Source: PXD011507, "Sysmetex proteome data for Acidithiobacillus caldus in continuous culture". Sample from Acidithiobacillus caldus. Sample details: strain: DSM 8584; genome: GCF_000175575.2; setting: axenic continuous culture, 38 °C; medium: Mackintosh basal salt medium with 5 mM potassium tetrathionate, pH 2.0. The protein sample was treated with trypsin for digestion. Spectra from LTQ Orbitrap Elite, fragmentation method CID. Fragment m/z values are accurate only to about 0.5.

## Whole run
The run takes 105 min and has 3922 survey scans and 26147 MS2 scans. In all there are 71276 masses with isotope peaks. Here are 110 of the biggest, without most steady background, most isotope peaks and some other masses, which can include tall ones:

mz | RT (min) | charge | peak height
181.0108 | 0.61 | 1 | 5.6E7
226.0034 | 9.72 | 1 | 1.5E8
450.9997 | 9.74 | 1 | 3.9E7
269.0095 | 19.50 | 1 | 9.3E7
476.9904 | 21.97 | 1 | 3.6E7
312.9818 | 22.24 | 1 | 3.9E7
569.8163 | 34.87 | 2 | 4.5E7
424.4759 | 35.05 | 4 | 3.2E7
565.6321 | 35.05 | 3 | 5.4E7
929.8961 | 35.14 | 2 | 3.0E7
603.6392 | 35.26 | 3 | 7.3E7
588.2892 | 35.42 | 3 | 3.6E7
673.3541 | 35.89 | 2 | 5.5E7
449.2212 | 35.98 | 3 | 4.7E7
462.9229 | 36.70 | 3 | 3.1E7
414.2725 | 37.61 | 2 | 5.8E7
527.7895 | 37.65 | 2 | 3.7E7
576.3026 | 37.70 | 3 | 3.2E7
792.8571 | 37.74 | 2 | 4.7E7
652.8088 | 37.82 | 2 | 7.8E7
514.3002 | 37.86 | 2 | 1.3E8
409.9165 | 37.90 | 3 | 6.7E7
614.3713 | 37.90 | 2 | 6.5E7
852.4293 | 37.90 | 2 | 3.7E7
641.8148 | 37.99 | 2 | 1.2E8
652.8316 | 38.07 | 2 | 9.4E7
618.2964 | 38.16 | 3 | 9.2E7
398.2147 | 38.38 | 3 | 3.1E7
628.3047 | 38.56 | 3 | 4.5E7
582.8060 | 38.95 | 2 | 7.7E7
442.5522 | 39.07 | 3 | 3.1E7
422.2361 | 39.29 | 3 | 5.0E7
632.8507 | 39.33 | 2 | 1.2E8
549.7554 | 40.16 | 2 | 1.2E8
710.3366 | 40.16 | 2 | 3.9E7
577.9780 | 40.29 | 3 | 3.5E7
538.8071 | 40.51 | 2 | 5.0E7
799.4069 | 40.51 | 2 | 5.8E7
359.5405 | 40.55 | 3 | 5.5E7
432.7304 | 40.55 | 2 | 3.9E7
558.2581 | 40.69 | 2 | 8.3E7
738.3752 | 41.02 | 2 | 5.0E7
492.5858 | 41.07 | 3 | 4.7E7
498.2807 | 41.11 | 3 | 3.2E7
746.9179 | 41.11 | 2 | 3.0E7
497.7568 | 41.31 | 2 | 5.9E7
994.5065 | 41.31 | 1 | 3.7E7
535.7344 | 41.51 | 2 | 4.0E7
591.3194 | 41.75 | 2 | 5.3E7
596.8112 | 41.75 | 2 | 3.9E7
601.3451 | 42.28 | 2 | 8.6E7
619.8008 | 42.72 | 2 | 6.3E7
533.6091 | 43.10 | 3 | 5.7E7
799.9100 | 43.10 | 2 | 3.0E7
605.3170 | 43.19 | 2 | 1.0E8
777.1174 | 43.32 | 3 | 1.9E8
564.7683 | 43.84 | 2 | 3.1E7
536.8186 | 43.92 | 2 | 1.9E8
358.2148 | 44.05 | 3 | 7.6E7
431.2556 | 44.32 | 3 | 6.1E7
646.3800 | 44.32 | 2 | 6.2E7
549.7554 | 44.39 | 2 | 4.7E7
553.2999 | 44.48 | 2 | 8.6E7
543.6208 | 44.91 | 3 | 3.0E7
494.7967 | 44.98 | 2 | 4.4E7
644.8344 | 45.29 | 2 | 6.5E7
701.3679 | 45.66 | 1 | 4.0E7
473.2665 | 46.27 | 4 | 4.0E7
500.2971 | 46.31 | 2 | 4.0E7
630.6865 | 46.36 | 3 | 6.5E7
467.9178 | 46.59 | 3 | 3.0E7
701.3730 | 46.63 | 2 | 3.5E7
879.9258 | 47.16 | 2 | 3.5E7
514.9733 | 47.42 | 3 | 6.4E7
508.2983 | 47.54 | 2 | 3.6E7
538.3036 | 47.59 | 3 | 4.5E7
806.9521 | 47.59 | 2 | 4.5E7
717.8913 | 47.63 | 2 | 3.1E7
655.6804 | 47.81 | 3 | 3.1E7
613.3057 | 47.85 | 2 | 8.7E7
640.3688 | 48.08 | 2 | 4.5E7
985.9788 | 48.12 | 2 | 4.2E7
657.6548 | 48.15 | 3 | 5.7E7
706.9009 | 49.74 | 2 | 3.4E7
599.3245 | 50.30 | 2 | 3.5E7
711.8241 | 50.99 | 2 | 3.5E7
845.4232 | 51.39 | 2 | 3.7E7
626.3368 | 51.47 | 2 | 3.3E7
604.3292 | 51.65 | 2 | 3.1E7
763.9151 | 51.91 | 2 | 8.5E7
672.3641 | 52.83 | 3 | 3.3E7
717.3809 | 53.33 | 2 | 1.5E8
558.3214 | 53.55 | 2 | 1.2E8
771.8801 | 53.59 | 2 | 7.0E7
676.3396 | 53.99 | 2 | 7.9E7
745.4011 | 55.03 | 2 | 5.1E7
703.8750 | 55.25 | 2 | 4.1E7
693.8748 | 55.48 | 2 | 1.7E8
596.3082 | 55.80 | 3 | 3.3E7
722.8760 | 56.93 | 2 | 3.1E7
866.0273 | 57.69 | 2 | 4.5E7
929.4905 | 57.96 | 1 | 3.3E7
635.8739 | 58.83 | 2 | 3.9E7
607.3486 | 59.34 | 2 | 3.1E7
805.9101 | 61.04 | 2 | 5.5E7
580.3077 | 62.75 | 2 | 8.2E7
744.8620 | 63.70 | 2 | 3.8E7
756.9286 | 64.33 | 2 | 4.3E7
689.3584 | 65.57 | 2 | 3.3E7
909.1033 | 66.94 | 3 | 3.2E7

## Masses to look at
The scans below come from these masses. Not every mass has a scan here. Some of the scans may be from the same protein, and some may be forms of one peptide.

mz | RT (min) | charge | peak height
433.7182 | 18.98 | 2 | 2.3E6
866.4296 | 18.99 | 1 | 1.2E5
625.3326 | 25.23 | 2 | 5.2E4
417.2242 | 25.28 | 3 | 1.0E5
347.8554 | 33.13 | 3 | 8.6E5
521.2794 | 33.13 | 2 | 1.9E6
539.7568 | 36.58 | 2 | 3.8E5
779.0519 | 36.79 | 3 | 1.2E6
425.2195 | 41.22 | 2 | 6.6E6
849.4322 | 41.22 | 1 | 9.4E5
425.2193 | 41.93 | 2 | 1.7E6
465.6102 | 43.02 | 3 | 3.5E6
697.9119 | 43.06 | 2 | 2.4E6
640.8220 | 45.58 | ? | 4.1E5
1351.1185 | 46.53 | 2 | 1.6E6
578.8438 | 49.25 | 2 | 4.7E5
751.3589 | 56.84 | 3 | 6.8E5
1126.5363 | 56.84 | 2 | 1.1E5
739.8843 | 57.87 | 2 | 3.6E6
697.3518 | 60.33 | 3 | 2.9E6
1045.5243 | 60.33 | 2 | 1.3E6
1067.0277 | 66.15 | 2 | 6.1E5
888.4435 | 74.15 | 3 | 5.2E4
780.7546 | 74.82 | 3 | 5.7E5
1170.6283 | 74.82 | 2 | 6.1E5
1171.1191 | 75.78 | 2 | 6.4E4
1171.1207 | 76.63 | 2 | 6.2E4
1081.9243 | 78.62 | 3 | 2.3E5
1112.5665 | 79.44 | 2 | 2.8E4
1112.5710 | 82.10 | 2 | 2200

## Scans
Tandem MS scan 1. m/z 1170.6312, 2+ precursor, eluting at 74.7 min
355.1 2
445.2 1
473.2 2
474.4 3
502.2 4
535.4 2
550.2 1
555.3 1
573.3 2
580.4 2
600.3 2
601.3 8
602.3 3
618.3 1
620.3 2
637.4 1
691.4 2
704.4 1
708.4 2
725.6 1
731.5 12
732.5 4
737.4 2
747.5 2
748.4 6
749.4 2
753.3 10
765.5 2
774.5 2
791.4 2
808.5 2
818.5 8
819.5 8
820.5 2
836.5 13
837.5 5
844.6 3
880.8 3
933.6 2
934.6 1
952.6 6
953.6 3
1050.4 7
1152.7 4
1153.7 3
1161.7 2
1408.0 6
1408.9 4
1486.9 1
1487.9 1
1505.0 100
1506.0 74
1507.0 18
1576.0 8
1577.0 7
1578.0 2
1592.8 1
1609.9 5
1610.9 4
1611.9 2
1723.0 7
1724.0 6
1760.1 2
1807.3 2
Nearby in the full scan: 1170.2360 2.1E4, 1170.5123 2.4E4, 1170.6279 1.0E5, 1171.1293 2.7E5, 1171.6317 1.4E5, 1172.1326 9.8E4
Peptide matches:
1) QQDFVFAPPPQQLLPVTTWK: 90%
Fragment assignments: 502.2 is b4-NH3; 600.3 is b5-H2O; 601.3 is b5-NH3; 602.3 is b5-NH3 isotope; 618.3 is b5; 731.5 is y6; 732.5 is y6 isotope; 748.4 is b6-NH3; 749.4 is b6-NH3 isotope; 753.3 is y13 2+; 765.5 is b6; 818.5 is b7-H2O; 819.5 is b7-NH3; 820.5 is b7-NH3 isotope; 836.5 is b7; 837.5 is b7 isotope; 844.6 is y7; 1408.0 is y12; 1408.9 is y12 isotope; 1486.9 is y13-H2O; 1505.0 is y13; 1506.0 is y13 isotope; 1576.0 is y14; 1577.0 is y14 isotope; 1609.9 is b14; 1610.9 is b14 isotope; 1723.0 is y15; 1724.0 is y15 isotope

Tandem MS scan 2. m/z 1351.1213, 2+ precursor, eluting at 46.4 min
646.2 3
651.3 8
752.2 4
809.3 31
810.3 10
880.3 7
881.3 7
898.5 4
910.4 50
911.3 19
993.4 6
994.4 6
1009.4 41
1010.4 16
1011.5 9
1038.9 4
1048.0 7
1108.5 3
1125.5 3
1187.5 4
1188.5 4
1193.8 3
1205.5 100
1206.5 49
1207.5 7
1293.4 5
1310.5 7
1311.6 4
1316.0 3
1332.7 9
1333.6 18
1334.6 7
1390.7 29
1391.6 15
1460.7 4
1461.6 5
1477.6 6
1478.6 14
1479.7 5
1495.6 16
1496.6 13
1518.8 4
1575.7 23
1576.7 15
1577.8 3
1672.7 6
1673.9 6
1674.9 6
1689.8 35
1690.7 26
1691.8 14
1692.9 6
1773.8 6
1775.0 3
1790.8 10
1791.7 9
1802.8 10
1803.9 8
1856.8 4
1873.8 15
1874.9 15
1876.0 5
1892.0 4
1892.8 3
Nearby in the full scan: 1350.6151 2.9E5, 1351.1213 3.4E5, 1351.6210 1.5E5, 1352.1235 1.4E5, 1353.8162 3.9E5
Peptide matches: not identified

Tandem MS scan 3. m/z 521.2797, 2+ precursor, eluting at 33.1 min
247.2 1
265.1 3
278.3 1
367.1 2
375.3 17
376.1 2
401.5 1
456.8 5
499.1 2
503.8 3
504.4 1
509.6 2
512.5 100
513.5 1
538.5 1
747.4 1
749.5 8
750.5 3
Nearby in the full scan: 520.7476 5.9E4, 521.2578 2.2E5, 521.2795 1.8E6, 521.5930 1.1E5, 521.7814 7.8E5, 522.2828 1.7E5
Peptide matches:
1) EYPNHLIR: 99%
Fragment assignments: 265.1 is a2; 375.3 is y6 2+; 456.8 is y7 2+; 512.5 is precursor-H2O 2+; 749.5 is y6; 750.5 is y6 isotope

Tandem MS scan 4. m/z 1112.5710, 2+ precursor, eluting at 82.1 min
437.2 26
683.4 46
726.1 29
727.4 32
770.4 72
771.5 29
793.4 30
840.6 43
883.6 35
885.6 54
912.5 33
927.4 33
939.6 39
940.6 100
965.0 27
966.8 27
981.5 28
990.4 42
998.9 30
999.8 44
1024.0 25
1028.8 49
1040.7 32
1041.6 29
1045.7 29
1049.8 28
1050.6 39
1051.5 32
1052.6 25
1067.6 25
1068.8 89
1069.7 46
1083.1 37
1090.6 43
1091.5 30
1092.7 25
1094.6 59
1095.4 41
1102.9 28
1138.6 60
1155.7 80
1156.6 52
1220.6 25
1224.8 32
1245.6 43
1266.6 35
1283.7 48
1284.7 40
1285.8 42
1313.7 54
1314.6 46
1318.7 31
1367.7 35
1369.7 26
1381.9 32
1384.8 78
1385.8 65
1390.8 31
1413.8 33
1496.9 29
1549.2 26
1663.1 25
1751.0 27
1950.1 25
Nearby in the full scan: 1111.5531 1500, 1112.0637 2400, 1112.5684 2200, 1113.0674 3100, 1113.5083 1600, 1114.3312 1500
Peptide matches:
1) LIGYDN[Deamidated]YTQSQGLSFVVYR: 85%
2) anything else: 15%
Fragment assignments: 437.2 is y3; 683.4 is y5; 770.4 is y6; 771.5 is y6 isotope; 840.6 is b7; 883.6 is y7; 940.6 is y8; 999.8 is y17 2+; 1068.8 is y9; 1155.7 is y10; 1283.7 is y11; 1384.8 is y12; 1385.8 is y12 isotope; 1663.1 is y14

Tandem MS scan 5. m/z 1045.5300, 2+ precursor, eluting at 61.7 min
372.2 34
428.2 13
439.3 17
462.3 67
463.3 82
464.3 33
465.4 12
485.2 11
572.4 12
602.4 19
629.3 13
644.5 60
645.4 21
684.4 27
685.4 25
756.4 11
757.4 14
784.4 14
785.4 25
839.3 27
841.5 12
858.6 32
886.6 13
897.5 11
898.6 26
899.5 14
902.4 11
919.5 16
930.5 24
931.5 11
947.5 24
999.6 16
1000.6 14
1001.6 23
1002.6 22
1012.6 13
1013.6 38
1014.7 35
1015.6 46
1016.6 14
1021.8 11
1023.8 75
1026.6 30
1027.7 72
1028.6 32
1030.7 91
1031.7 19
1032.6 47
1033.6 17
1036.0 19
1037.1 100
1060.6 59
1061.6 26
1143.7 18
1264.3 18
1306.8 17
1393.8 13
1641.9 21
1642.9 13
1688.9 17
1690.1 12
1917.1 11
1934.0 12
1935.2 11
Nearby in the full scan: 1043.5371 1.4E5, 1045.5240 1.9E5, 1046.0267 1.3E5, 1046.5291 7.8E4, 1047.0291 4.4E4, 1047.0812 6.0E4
Peptide matches:
1) RYETFSYLPPFSAEQVR: 99%
Fragment assignments: 572.4 is y10 2+; 602.4 is y5; 756.4 is a6; 784.4 is b6; 919.5 is a7; 930.5 is b7-NH3; 931.5 is b7-NH3 isotope; 947.5 is b7; 1012.6 is y9-H2O; 1030.7 is y9; 1031.7 is y9 isotope; 1060.6 is b8; 1061.6 is b8 isotope; 1143.7 is y10; 1306.8 is y11; 1393.8 is y12; 1641.9 is y14; 1642.9 is y14 isotope; 1688.9 is b14; 1690.1 is b14 isotope; 1917.1 is y16-NH3; 1934.0 is y16; 1935.2 is y16 isotope

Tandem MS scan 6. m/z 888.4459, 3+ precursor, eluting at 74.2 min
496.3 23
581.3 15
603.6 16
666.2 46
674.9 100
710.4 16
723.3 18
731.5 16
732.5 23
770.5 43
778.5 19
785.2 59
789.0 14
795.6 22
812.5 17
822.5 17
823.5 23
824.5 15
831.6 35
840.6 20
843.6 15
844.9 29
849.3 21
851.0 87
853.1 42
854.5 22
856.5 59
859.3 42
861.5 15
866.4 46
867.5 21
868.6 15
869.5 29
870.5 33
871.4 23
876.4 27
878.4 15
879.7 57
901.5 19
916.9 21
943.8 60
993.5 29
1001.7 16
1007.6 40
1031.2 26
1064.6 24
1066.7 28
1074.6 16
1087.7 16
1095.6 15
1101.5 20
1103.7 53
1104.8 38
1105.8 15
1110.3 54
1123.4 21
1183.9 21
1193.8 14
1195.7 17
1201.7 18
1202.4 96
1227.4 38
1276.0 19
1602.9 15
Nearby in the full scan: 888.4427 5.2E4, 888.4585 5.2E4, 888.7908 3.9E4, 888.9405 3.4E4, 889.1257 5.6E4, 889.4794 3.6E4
Peptide matches: unassigned

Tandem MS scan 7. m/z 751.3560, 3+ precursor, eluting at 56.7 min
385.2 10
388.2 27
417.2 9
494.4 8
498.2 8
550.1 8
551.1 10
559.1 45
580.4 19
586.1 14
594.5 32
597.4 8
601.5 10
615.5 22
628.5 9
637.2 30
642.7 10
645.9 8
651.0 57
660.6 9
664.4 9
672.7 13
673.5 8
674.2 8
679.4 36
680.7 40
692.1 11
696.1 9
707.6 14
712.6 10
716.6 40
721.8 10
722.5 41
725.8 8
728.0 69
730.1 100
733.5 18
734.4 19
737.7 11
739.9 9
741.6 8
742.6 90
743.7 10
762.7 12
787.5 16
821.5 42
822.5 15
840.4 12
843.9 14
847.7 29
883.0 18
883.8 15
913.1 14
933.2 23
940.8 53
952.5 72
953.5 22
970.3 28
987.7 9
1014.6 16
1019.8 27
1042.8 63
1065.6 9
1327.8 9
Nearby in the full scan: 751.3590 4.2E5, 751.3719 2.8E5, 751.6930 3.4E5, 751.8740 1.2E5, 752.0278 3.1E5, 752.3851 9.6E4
Peptide matches:
1) APGFDAGDRNWIMAAYQPSGK: 90%
Fragment assignments: 388.2 is y4; 594.5 is b11 2+; 651.0 is b12 2+; 679.4 is y6; 716.6 is b13 2+; 728.0 is y20 3+; 787.5 is b15 2+; 821.5 is y8; 822.5 is y8 isotope; 847.7 is y15 2+; 883.0 is y16 2+; 933.2 is b17 2+; 940.8 is y17 2+; 952.5 is y9; 953.5 is y9 isotope; 1042.8 is y19 2+; 1065.6 is y10

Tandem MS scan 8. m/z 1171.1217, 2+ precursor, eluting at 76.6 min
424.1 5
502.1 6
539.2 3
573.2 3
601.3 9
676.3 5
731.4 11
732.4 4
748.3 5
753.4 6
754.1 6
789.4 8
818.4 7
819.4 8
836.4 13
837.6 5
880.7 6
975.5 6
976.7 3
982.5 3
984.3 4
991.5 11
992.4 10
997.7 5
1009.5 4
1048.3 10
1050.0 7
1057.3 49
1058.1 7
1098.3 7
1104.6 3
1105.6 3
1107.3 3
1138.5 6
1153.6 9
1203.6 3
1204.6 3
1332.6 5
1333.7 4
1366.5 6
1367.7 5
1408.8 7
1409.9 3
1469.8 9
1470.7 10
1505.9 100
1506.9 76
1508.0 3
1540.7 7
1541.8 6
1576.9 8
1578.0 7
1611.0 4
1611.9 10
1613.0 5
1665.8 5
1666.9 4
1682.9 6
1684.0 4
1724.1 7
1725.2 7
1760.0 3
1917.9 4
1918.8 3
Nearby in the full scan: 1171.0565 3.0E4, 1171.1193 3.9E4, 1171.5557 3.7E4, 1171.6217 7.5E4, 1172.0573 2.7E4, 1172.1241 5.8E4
Compared with scan 1, this peptide measures about 0.98 Da heavier. The peaks in common include that scan's b7, y6 and y13 2+.
Peptide matches:
1) QQDFVFAPPPQQ[Deamidated]LLPVTTWK: 55%
2) QQDFVFAPPPQ[Deamidated]QLLPVTTWK: 35%
The doubt is over which residue is modified.
Fragment assignments under the best match: 502.1 is b4-NH3; 601.3 is b5-NH3; 731.4 is y6; 732.4 is y6 isotope; 748.3 is b6-NH3; 753.4 is y13 2+; 818.4 is b7-H2O; 819.4 is b7-NH3; 836.4 is b7; 837.6 is b7 isotope; 1107.3 is y19 2+; 1408.8 is y12; 1409.9 is y12 isotope; 1469.8 is a13; 1505.9 is y13; 1506.9 is y13 isotope; 1576.9 is y14; 1578.0 is y14 isotope; 1611.0 is b14; 1724.1 is y15; 1725.2 is y15 isotope

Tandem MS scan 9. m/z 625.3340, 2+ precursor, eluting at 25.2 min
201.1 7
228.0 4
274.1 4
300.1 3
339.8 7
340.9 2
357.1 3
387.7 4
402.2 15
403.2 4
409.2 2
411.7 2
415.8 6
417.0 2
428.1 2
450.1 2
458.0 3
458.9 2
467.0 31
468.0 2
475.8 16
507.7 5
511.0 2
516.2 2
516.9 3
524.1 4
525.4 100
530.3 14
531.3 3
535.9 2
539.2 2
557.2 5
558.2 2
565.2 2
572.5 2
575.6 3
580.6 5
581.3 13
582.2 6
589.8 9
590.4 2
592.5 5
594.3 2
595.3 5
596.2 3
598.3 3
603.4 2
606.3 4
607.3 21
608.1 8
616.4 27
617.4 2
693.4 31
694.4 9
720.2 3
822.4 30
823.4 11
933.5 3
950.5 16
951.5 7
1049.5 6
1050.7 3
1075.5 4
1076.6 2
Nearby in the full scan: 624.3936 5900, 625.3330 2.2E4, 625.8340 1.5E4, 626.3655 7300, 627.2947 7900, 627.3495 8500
Peptide matches:
1) AEVQEYKQVR: 99%
Fragment assignments: 201.1 is b2; 274.1 is y2; 300.1 is b3; 402.2 is y3; 403.2 is y3 isotope; 411.7 is y6 2+; 475.8 is y7 2+; 525.4 is y8 2+; 530.3 is y4; 531.3 is y4 isotope; 539.2 is b5-H2O; 557.2 is b5; 558.2 is b5 isotope; 581.3 is y9-H2O 2+ or y9-NH3 2+; 589.8 is y9 2+; 616.4 is precursor-H2O 2+; 693.4 is y5; 694.4 is y5 isotope; 720.2 is b6; 822.4 is y6; 823.4 is y6 isotope; 933.5 is y7-NH3; 950.5 is y7; 951.5 is y7 isotope; 1049.5 is y8; 1050.7 is y8 isotope; 1075.5 is b9; 1076.6 is b9 isotope

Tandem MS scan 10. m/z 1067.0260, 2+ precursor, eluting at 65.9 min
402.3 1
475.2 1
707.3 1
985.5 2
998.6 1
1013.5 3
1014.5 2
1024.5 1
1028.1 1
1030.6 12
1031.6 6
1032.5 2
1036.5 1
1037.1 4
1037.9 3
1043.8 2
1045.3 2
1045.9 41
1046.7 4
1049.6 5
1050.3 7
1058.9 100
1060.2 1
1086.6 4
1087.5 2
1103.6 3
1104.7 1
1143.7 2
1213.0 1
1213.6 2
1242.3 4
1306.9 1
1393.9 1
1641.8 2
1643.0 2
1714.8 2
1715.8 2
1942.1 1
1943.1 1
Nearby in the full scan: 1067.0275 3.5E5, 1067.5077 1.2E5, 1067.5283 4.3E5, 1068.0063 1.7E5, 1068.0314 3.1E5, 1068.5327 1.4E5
Peptide matches:
1) [Carbamyl]-RYETFSYLPPFSAEQVR: 35%
2) anything else: 65%
Fragment assignments: 402.3 is y3; 1013.5 is y9-NH3; 1014.5 is y9-NH3 isotope; 1030.6 is y9; 1031.6 is y9 isotope; 1058.9 is precursor-NH3 2+; 1086.6 is b8-NH3; 1087.5 is b8-NH3 isotope; 1103.6 is b8; 1104.7 is b8 isotope

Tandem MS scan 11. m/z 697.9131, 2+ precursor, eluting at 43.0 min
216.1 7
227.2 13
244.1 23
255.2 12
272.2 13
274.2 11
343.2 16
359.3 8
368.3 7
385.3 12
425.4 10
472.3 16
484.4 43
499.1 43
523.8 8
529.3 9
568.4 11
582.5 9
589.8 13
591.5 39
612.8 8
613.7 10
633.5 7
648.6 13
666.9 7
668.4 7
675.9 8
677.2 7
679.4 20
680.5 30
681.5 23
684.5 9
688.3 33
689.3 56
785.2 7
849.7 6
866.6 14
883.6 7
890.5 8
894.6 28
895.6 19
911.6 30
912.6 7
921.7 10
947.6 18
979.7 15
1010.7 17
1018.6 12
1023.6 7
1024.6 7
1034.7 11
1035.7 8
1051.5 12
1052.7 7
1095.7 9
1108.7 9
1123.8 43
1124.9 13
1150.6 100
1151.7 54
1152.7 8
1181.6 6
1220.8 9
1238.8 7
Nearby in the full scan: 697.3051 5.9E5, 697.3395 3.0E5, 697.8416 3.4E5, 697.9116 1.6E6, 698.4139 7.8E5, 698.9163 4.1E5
Peptide matches:
1) VAVELNREVLPR: 99%
Fragment assignments: 255.2 is y2-NH3; 272.2 is y2; 368.3 is y3-NH3; 385.3 is y3; 484.4 is y4; 499.1 is y8 2+; 648.6 is y11 2+; 689.3 is precursor-H2O 2+; 866.6 is y7-NH3; 894.6 is b8-NH3; 895.6 is b8-NH3 isotope; 911.6 is b8; 912.6 is b8 isotope; 979.7 is y8-NH3; 1010.7 is b9; 1095.7 is a10; 1108.7 is y9-NH3; 1123.8 is b10; 1124.9 is b10 isotope; 1220.8 is b11

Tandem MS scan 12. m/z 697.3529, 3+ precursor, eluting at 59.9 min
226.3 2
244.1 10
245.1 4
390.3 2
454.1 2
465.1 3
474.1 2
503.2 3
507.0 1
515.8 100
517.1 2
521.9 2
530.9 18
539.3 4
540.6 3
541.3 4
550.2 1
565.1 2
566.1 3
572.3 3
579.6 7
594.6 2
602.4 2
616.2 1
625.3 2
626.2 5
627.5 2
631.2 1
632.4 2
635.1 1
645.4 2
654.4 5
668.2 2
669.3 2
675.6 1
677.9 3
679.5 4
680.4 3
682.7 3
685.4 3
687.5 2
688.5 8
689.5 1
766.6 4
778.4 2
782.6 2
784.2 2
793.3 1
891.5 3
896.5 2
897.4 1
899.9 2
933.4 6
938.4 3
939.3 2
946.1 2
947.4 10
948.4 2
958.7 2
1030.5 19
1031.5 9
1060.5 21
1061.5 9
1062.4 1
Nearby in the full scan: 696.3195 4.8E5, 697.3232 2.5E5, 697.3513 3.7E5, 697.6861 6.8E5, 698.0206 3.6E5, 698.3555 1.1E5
Same neutral mass as scan 5, in a different charge state, but 2 min earlier. The peaks in common include that scan's b6, b7, b8, y9 and y10 2+.
Peptide matches:
1) RYETFSYLPPFSAEQVR: 99%
Fragment assignments: 515.8 is y9 2+; 530.9 is b8 2+; 572.3 is y10 2+; 688.5 is y12-H2O 2+; 784.2 is b6; 933.4 is y8; 947.4 is b7; 948.4 is b7 isotope; 1030.5 is y9; 1031.5 is y9 isotope; 1060.5 is b8; 1061.5 is b8 isotope

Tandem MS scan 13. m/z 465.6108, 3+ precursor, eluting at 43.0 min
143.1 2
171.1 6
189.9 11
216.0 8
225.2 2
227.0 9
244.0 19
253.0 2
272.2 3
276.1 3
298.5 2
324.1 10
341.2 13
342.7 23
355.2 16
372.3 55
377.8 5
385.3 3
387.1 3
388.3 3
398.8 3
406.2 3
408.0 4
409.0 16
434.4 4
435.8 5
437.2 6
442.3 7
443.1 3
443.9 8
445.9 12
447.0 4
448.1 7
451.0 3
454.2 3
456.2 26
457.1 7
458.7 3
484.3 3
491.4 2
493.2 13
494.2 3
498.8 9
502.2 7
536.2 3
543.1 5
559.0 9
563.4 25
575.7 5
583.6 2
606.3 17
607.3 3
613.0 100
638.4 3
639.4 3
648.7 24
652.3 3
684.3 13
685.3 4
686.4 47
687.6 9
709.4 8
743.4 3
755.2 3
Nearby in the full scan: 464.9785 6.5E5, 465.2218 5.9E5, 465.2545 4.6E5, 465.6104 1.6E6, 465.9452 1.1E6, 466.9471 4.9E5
The same neutral mass as scan 11, in a different charge state and at about the same time. Shared peaks include scan 11's y2, y8 2+ and y11 2+.
Peptide matches:
1) VAVELNREVLPR: 99%
Fragment assignments: 143.1 is a2; 171.1 is b2; 272.2 is y2; 409.0 is y10 3+; 442.3 is y7 2+; 456.2 is b8 2+; 498.8 is y8 2+; 563.4 is y9 2+; 613.0 is y10 2+; 648.7 is y11 2+

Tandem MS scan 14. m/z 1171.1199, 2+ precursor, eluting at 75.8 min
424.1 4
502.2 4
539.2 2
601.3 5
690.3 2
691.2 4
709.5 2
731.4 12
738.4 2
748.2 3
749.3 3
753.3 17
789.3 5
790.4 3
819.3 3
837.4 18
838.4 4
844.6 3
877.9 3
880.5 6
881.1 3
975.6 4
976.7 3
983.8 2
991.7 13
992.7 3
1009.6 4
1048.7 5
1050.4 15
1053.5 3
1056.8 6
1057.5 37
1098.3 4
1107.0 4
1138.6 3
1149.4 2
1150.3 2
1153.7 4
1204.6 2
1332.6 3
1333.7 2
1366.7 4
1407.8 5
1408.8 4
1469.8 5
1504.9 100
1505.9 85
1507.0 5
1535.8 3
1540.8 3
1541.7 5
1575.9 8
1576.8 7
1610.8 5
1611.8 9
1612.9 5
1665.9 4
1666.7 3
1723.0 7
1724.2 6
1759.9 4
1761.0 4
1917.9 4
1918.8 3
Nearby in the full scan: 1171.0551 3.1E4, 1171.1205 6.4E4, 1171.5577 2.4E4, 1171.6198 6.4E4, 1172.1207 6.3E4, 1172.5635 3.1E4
Peptide matches:
1) QQ[Deamidated]DFVFAPPPQQLLPVTTWK: 40%
2) Q[Deamidated]QDFVFAPPPQQLLPVTTWK: 30%
3) QQDFVFAPPPQQ[Deamidated]LLPVTTWK: 10%
4) QQDFVFAPPPQ[Deamidated]QLLPVTTWK: 5%
5) anything else: 15%
The doubt is over which residue is modified.
Fragment assignments under the best match: 502.2 is b4-H2O; 601.3 is b5-H2O; 731.4 is y6; 738.4 is a6; 748.2 is b6-H2O; 753.3 is y13 2+; 819.3 is b7-H2O; 837.4 is b7; 838.4 is b7 isotope; 844.6 is y7; 1366.7 is b12-H2O; 1407.8 is y12; 1408.8 is y12 isotope; 1504.9 is y13; 1505.9 is y13 isotope; 1575.9 is y14; 1576.8 is y14 isotope; 1610.8 is b14; 1723.0 is y15; 1724.2 is y15 isotope

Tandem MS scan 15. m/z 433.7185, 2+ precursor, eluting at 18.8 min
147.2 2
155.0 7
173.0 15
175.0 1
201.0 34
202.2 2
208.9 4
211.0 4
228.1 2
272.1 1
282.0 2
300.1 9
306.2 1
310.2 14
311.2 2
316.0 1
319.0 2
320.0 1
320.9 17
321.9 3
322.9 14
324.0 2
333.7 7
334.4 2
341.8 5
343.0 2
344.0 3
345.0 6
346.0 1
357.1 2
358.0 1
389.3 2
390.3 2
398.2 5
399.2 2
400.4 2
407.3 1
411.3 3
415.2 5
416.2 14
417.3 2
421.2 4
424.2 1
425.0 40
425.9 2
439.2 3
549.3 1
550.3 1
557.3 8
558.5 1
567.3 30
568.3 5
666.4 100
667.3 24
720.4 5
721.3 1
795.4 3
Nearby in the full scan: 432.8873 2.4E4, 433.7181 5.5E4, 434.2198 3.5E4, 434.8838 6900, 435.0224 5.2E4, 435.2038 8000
Compared with scan 9, this peptide measures about 383.23 Da lighter. Recurring here: that scan's b2, b3, b5 and b6. Shifted by that mass: that scan's y4 to 147.2 (y1 here), y5 to 310.2 (y2 here), y6 to 439.2 (y3 here), y7 to 567.3 (y4 here), y8 to 666.4 (y5 here).
Peptide matches:
1) AEVQEYK: 99%
Fragment assignments: 147.2 is y1; 173.0 is a2; 201.0 is b2; 300.1 is b3; 310.2 is y2; 333.7 is y5 2+; 398.2 is y6 2+; 411.3 is b4-NH3; 421.2 is y3-H2O; 425.0 is precursor-H2O 2+; 439.2 is y3; 557.3 is b5; 558.5 is b5 isotope; 567.3 is y4; 568.3 is y4 isotope; 666.4 is y5; 667.3 is y5 isotope; 720.4 is b6; 721.3 is b6 isotope; 795.4 is y6

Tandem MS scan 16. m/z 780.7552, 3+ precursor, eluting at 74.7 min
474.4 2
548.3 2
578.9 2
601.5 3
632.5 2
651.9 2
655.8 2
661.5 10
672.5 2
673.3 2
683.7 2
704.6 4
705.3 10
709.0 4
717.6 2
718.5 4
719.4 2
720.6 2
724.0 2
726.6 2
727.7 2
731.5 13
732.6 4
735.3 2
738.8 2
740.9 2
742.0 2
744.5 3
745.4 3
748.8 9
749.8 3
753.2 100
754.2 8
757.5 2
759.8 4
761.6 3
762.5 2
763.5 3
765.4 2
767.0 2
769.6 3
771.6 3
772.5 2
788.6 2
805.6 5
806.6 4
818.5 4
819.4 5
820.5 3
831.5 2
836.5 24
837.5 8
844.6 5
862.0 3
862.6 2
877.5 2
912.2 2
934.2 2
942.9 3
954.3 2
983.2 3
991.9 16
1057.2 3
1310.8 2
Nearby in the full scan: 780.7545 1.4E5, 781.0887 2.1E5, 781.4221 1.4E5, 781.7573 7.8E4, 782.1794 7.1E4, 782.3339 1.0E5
The same neutral mass as scan 1, at another charge and at about the same time. Shared peaks include scan 1's b6, b7, y6, y7 and y13 2+.
Peptide matches:
1) QQDFVFAPPPQQLLPVTTWK: 90%
Fragment assignments: 704.6 is y12 2+; 731.5 is y6; 732.6 is y6 isotope; 748.8 is b13 2+; 753.2 is y13 2+; 765.4 is b6; 788.6 is y14 2+; 805.6 is b14 2+; 818.5 is b7-H2O; 819.4 is b7-NH3; 820.5 is b7-NH3 isotope; 836.5 is b7; 837.5 is b7 isotope; 844.6 is y7; 862.0 is y15 2+; 1310.8 is y11

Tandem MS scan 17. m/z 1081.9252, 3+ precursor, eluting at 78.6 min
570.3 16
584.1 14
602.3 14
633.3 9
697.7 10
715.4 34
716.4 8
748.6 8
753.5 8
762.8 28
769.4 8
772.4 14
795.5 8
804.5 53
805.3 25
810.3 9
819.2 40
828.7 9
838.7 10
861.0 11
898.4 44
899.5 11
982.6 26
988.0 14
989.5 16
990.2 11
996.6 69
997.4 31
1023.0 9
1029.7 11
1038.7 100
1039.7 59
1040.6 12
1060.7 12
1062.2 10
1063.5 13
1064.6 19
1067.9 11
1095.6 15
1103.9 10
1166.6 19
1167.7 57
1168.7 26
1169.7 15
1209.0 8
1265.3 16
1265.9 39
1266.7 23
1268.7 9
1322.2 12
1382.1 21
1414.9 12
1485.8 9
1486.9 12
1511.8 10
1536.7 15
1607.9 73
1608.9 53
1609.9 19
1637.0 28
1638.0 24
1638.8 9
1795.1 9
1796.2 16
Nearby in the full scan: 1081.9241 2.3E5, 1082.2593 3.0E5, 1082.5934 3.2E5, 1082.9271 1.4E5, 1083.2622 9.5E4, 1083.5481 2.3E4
Peptide matches:
1) SSPSRQEPILAVEELPEDVEPLLLTNLVR: 99%
Fragment assignments: 602.3 is y5; 633.3 is b12 2+; 715.4 is y6; 716.4 is y6 isotope; 753.5 is b14-H2O 2+; 772.4 is b7; 795.5 is y14-H2O 2+; 804.5 is y14 2+; 819.2 is b15 2+; 861.0 is y15 2+; 982.6 is b9; 989.5 is b18 2+; 990.2 is y17 2+; 1038.7 is y9; 1095.6 is b10; 1103.9 is b20 2+; 1166.6 is b11; 1167.7 is y10; 1168.7 is y10 isotope; 1209.0 is b22 2+; 1265.3 is b23 2+; 1266.7 is y11; 1485.8 is b27 2+; 1486.9 is y26 2+; 1607.9 is y14; 1608.9 is y14 isotope

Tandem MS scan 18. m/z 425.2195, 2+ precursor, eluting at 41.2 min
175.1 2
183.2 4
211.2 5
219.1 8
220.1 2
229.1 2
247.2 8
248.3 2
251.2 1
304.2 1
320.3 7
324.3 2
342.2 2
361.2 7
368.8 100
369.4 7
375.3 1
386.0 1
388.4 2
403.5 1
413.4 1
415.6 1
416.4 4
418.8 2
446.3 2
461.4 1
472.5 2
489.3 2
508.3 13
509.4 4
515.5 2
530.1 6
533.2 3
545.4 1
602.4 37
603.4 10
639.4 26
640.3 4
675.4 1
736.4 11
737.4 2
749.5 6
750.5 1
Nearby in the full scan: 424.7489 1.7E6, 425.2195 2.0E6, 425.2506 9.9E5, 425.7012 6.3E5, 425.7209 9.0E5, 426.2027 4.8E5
Peptide matches:
1) LPMFGER: 99%
Fragment assignments: 183.2 is a2; 211.2 is b2; 320.3 is y5 2+; 361.2 is y3; 368.8 is y6 2+; 416.4 is precursor-H2O 2+; 489.3 is b4; 508.3 is y4; 509.4 is y4 isotope; 639.4 is y5; 640.3 is y5 isotope; 736.4 is y6; 737.4 is y6 isotope

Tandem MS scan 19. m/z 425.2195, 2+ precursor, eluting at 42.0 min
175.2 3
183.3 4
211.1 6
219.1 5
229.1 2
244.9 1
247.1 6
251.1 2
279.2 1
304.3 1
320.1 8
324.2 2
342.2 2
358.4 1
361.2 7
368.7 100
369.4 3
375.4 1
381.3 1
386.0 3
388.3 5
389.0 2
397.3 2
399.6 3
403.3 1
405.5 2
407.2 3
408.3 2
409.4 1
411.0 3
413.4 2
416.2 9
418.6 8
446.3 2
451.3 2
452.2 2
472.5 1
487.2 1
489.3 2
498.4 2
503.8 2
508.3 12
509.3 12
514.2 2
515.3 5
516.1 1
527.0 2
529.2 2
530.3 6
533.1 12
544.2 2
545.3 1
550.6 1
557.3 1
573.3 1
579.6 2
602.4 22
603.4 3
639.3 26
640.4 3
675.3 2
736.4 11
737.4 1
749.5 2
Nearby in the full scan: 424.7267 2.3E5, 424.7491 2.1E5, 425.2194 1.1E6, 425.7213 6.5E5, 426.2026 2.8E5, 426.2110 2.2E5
Same precursor as scan 18. Recurring here: that scan's b2, b4, y3, y4, y5, y5 2+, y6 and y6 2+.
Peptide matches:
1) LPMFGER: 99%
Fragment assignments: 175.2 is y1; 183.3 is a2; 211.1 is b2; 320.1 is y5 2+; 324.2 is b3-H2O; 361.2 is y3; 368.7 is y6 2+; 416.2 is precursor-H2O 2+; 489.3 is b4; 508.3 is y4; 639.3 is y5; 640.4 is y5 isotope; 736.4 is y6; 737.4 is y6 isotope

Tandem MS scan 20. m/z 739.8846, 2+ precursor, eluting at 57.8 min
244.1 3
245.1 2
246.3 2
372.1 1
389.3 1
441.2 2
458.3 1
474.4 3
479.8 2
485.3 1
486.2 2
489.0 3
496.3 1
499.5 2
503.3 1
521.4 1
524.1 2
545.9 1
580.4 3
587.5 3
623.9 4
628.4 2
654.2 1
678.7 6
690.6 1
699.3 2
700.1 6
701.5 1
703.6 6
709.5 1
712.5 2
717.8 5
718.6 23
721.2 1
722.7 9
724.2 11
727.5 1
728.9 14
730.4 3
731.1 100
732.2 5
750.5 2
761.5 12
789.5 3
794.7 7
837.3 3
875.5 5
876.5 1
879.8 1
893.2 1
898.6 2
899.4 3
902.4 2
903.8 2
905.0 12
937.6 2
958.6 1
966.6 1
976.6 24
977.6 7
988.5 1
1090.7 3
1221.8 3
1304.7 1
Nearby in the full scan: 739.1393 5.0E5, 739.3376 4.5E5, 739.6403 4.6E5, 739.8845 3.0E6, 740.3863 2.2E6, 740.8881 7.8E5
Peptide matches:
1) QEMNPEYLTLLK: 99%
Fragment assignments: 474.4 is y4; 486.2 is b4-NH3; 489.0 is y8 2+; 587.5 is y5; 731.1 is precursor-H2O 2+; 750.5 is y6; 875.5 is b7-NH3; 876.5 is b7-NH3 isotope; 976.6 is y8; 977.6 is y8 isotope; 1090.7 is y9; 1221.8 is y10

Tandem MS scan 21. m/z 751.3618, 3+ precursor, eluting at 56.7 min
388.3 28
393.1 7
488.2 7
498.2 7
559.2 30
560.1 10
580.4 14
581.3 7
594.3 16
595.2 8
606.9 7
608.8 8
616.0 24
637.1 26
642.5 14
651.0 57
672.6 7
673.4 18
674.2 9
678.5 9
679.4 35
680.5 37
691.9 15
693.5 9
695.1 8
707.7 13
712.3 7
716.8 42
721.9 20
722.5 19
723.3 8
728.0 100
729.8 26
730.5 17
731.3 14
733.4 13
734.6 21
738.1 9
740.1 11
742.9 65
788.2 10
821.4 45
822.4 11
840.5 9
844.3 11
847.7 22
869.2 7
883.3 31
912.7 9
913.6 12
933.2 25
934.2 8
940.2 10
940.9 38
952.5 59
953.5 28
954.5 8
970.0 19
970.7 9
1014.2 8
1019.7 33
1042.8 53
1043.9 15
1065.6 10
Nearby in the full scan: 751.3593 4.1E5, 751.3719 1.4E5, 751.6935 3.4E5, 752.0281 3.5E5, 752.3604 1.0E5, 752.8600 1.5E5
The same precursor as scan 7 and at about the same time. Recurring here: scan 7's y8, y9, y10, y15 2+, y16 2+, y17 2+, y19 2+ and y20 3+.
Peptide matches:
1) APGFDAGDRNWIMAAYQPSGK: 99%
Fragment assignments: 388.3 is y4; 488.2 is b5; 559.2 is b6; 560.1 is b6 isotope; 594.3 is b11 2+; 651.0 is b12 2+; 679.4 is y6; 728.0 is y20 3+; 731.3 is b8; 733.4 is y7-NH3; 742.9 is b14-H2O 2+; 821.4 is y8; 822.4 is y8 isotope; 847.7 is y15 2+; 869.2 is b16 2+; 883.3 is y16 2+; 933.2 is b17 2+; 940.9 is y17 2+; 952.5 is y9; 953.5 is y9 isotope; 1014.2 is y18 2+; 1042.8 is y19 2+; 1065.6 is y10

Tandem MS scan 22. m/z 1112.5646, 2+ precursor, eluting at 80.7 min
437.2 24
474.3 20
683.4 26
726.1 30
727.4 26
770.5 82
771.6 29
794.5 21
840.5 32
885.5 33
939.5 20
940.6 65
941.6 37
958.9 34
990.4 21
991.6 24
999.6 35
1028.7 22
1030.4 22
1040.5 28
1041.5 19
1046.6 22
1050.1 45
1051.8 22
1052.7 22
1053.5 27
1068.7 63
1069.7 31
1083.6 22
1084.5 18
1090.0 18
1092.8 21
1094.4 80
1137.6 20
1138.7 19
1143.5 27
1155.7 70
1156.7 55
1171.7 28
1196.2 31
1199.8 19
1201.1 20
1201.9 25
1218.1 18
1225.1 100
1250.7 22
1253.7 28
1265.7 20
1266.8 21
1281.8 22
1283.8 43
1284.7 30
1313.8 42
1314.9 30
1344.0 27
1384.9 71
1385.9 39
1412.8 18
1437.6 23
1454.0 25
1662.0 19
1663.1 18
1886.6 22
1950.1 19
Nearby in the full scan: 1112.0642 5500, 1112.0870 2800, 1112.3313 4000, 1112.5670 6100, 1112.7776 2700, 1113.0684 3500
The same precursor as scan 4. Shared peaks include scan 4's y5, y6, y8, y9, y10, y11, y12 and y17 2+.
Peptide matches:
1) LIGYDN[Deamidated]YTQSQGLSFVVYR: 90%
Fragment assignments: 437.2 is y3; 683.4 is y5; 770.5 is y6; 771.6 is y6 isotope; 840.5 is b7; 940.6 is y8; 999.6 is y17 2+; 1052.7 is b9-NH3; 1068.7 is y9; 1069.7 is y9 isotope; 1137.6 is y10-H2O; 1155.7 is y10; 1265.7 is y11-H2O; 1266.8 is y11-NH3 or b11-H2O; 1283.8 is y11; 1384.9 is y12; 1385.9 is y12 isotope

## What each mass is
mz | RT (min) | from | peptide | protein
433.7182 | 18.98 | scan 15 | AEVQEYK | cbbS
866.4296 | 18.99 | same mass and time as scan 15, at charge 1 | AEVQEYK | cbbS
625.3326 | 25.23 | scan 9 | AEVQEYKQVR | cbbS
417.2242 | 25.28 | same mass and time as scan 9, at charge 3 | AEVQEYKQVR | cbbS
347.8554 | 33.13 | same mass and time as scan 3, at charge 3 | EYPNHLIR | cbbS
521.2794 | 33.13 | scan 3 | EYPNHLIR | cbbS
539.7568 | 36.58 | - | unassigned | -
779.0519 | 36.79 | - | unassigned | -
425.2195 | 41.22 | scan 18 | LPMFGER | cbbS
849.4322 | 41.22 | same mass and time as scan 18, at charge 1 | LPMFGER | cbbS
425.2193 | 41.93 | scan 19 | LPMFGER | cbbS
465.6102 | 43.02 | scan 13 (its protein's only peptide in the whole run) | VAVELNREVLPR | Thiamine biosynthesis protein ThiS (A0A1E7YMD9) (rests on one peptide)
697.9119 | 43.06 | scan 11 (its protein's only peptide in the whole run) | VAVELNREVLPR | Thiamine biosynthesis protein ThiS (A0A1E7YMD9) (rests on one peptide)
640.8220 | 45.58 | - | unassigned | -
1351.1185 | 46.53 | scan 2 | unassigned | -
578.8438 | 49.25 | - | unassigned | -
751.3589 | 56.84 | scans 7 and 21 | APGFDAGDRNWIMAAYQPSGK | Cytochrome P460 domain-containing protein (A0A1E7YLE3)
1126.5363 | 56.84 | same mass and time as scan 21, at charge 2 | APGFDAGDRNWIMAAYQPSGK | Cytochrome P460 domain-containing protein (A0A1E7YLE3)
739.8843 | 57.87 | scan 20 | QEMNPEYLTLLK | Cytochrome P460 domain-containing protein (A0A1E7YLE3)
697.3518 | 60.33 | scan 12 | RYETFSYLPPFSAEQVR | cbbS
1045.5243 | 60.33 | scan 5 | RYETFSYLPPFSAEQVR | cbbS
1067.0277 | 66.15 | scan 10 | [Carbamyl]-RYETFSYLPPFSAEQVR (only a guess) | cbbS, if the peptide is right
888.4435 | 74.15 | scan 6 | unassigned | -
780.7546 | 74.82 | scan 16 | QQDFVFAPPPQQLLPVTTWK | Cytochrome P460 domain-containing protein (A0A1E7YLE3)
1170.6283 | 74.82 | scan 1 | QQDFVFAPPPQQLLPVTTWK | Cytochrome P460 domain-containing protein (A0A1E7YLE3)
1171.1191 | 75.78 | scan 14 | QQ[Deamidated]DFVFAPPPQQLLPVTTWK (site uncertain) | Cytochrome P460 domain-containing protein (A0A1E7YLE3)
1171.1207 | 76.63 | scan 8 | QQDFVFAPPPQQ[Deamidated]LLPVTTWK (site uncertain) | Cytochrome P460 domain-containing protein (A0A1E7YLE3)
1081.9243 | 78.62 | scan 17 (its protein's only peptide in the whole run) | SSPSRQEPILAVEELPEDVEPLLLTNLVR | Uncharacterized protein (A0A1E7YPI1) (rests on one peptide)
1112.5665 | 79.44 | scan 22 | LIGYDN[Deamidated]YTQSQGLSFVVYR | cbbS
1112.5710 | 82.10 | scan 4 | LIGYDN[Deamidated]YTQSQGLSFVVYR | cbbS

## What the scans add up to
- Scans 1, 7, 8, 14, 16, 20 and 21: 3 peptides of Cytochrome P460 domain-containing protein (BAE27_11125, A0A1E7YLE3). These scans cover residues 39-59, 78-97 and 103-114 of its 122 residues.
- Scans 3, 4, 5, 9, 12, 15, 18, 19 and 22: 6 peptides of Ribulose bisphosphate carboxylase small subunit (cbbS, A0A1E7YS31). These scans cover residues 2-28, 61-67 and 82-108 of its 110 residues. Scan 10 may belong here too.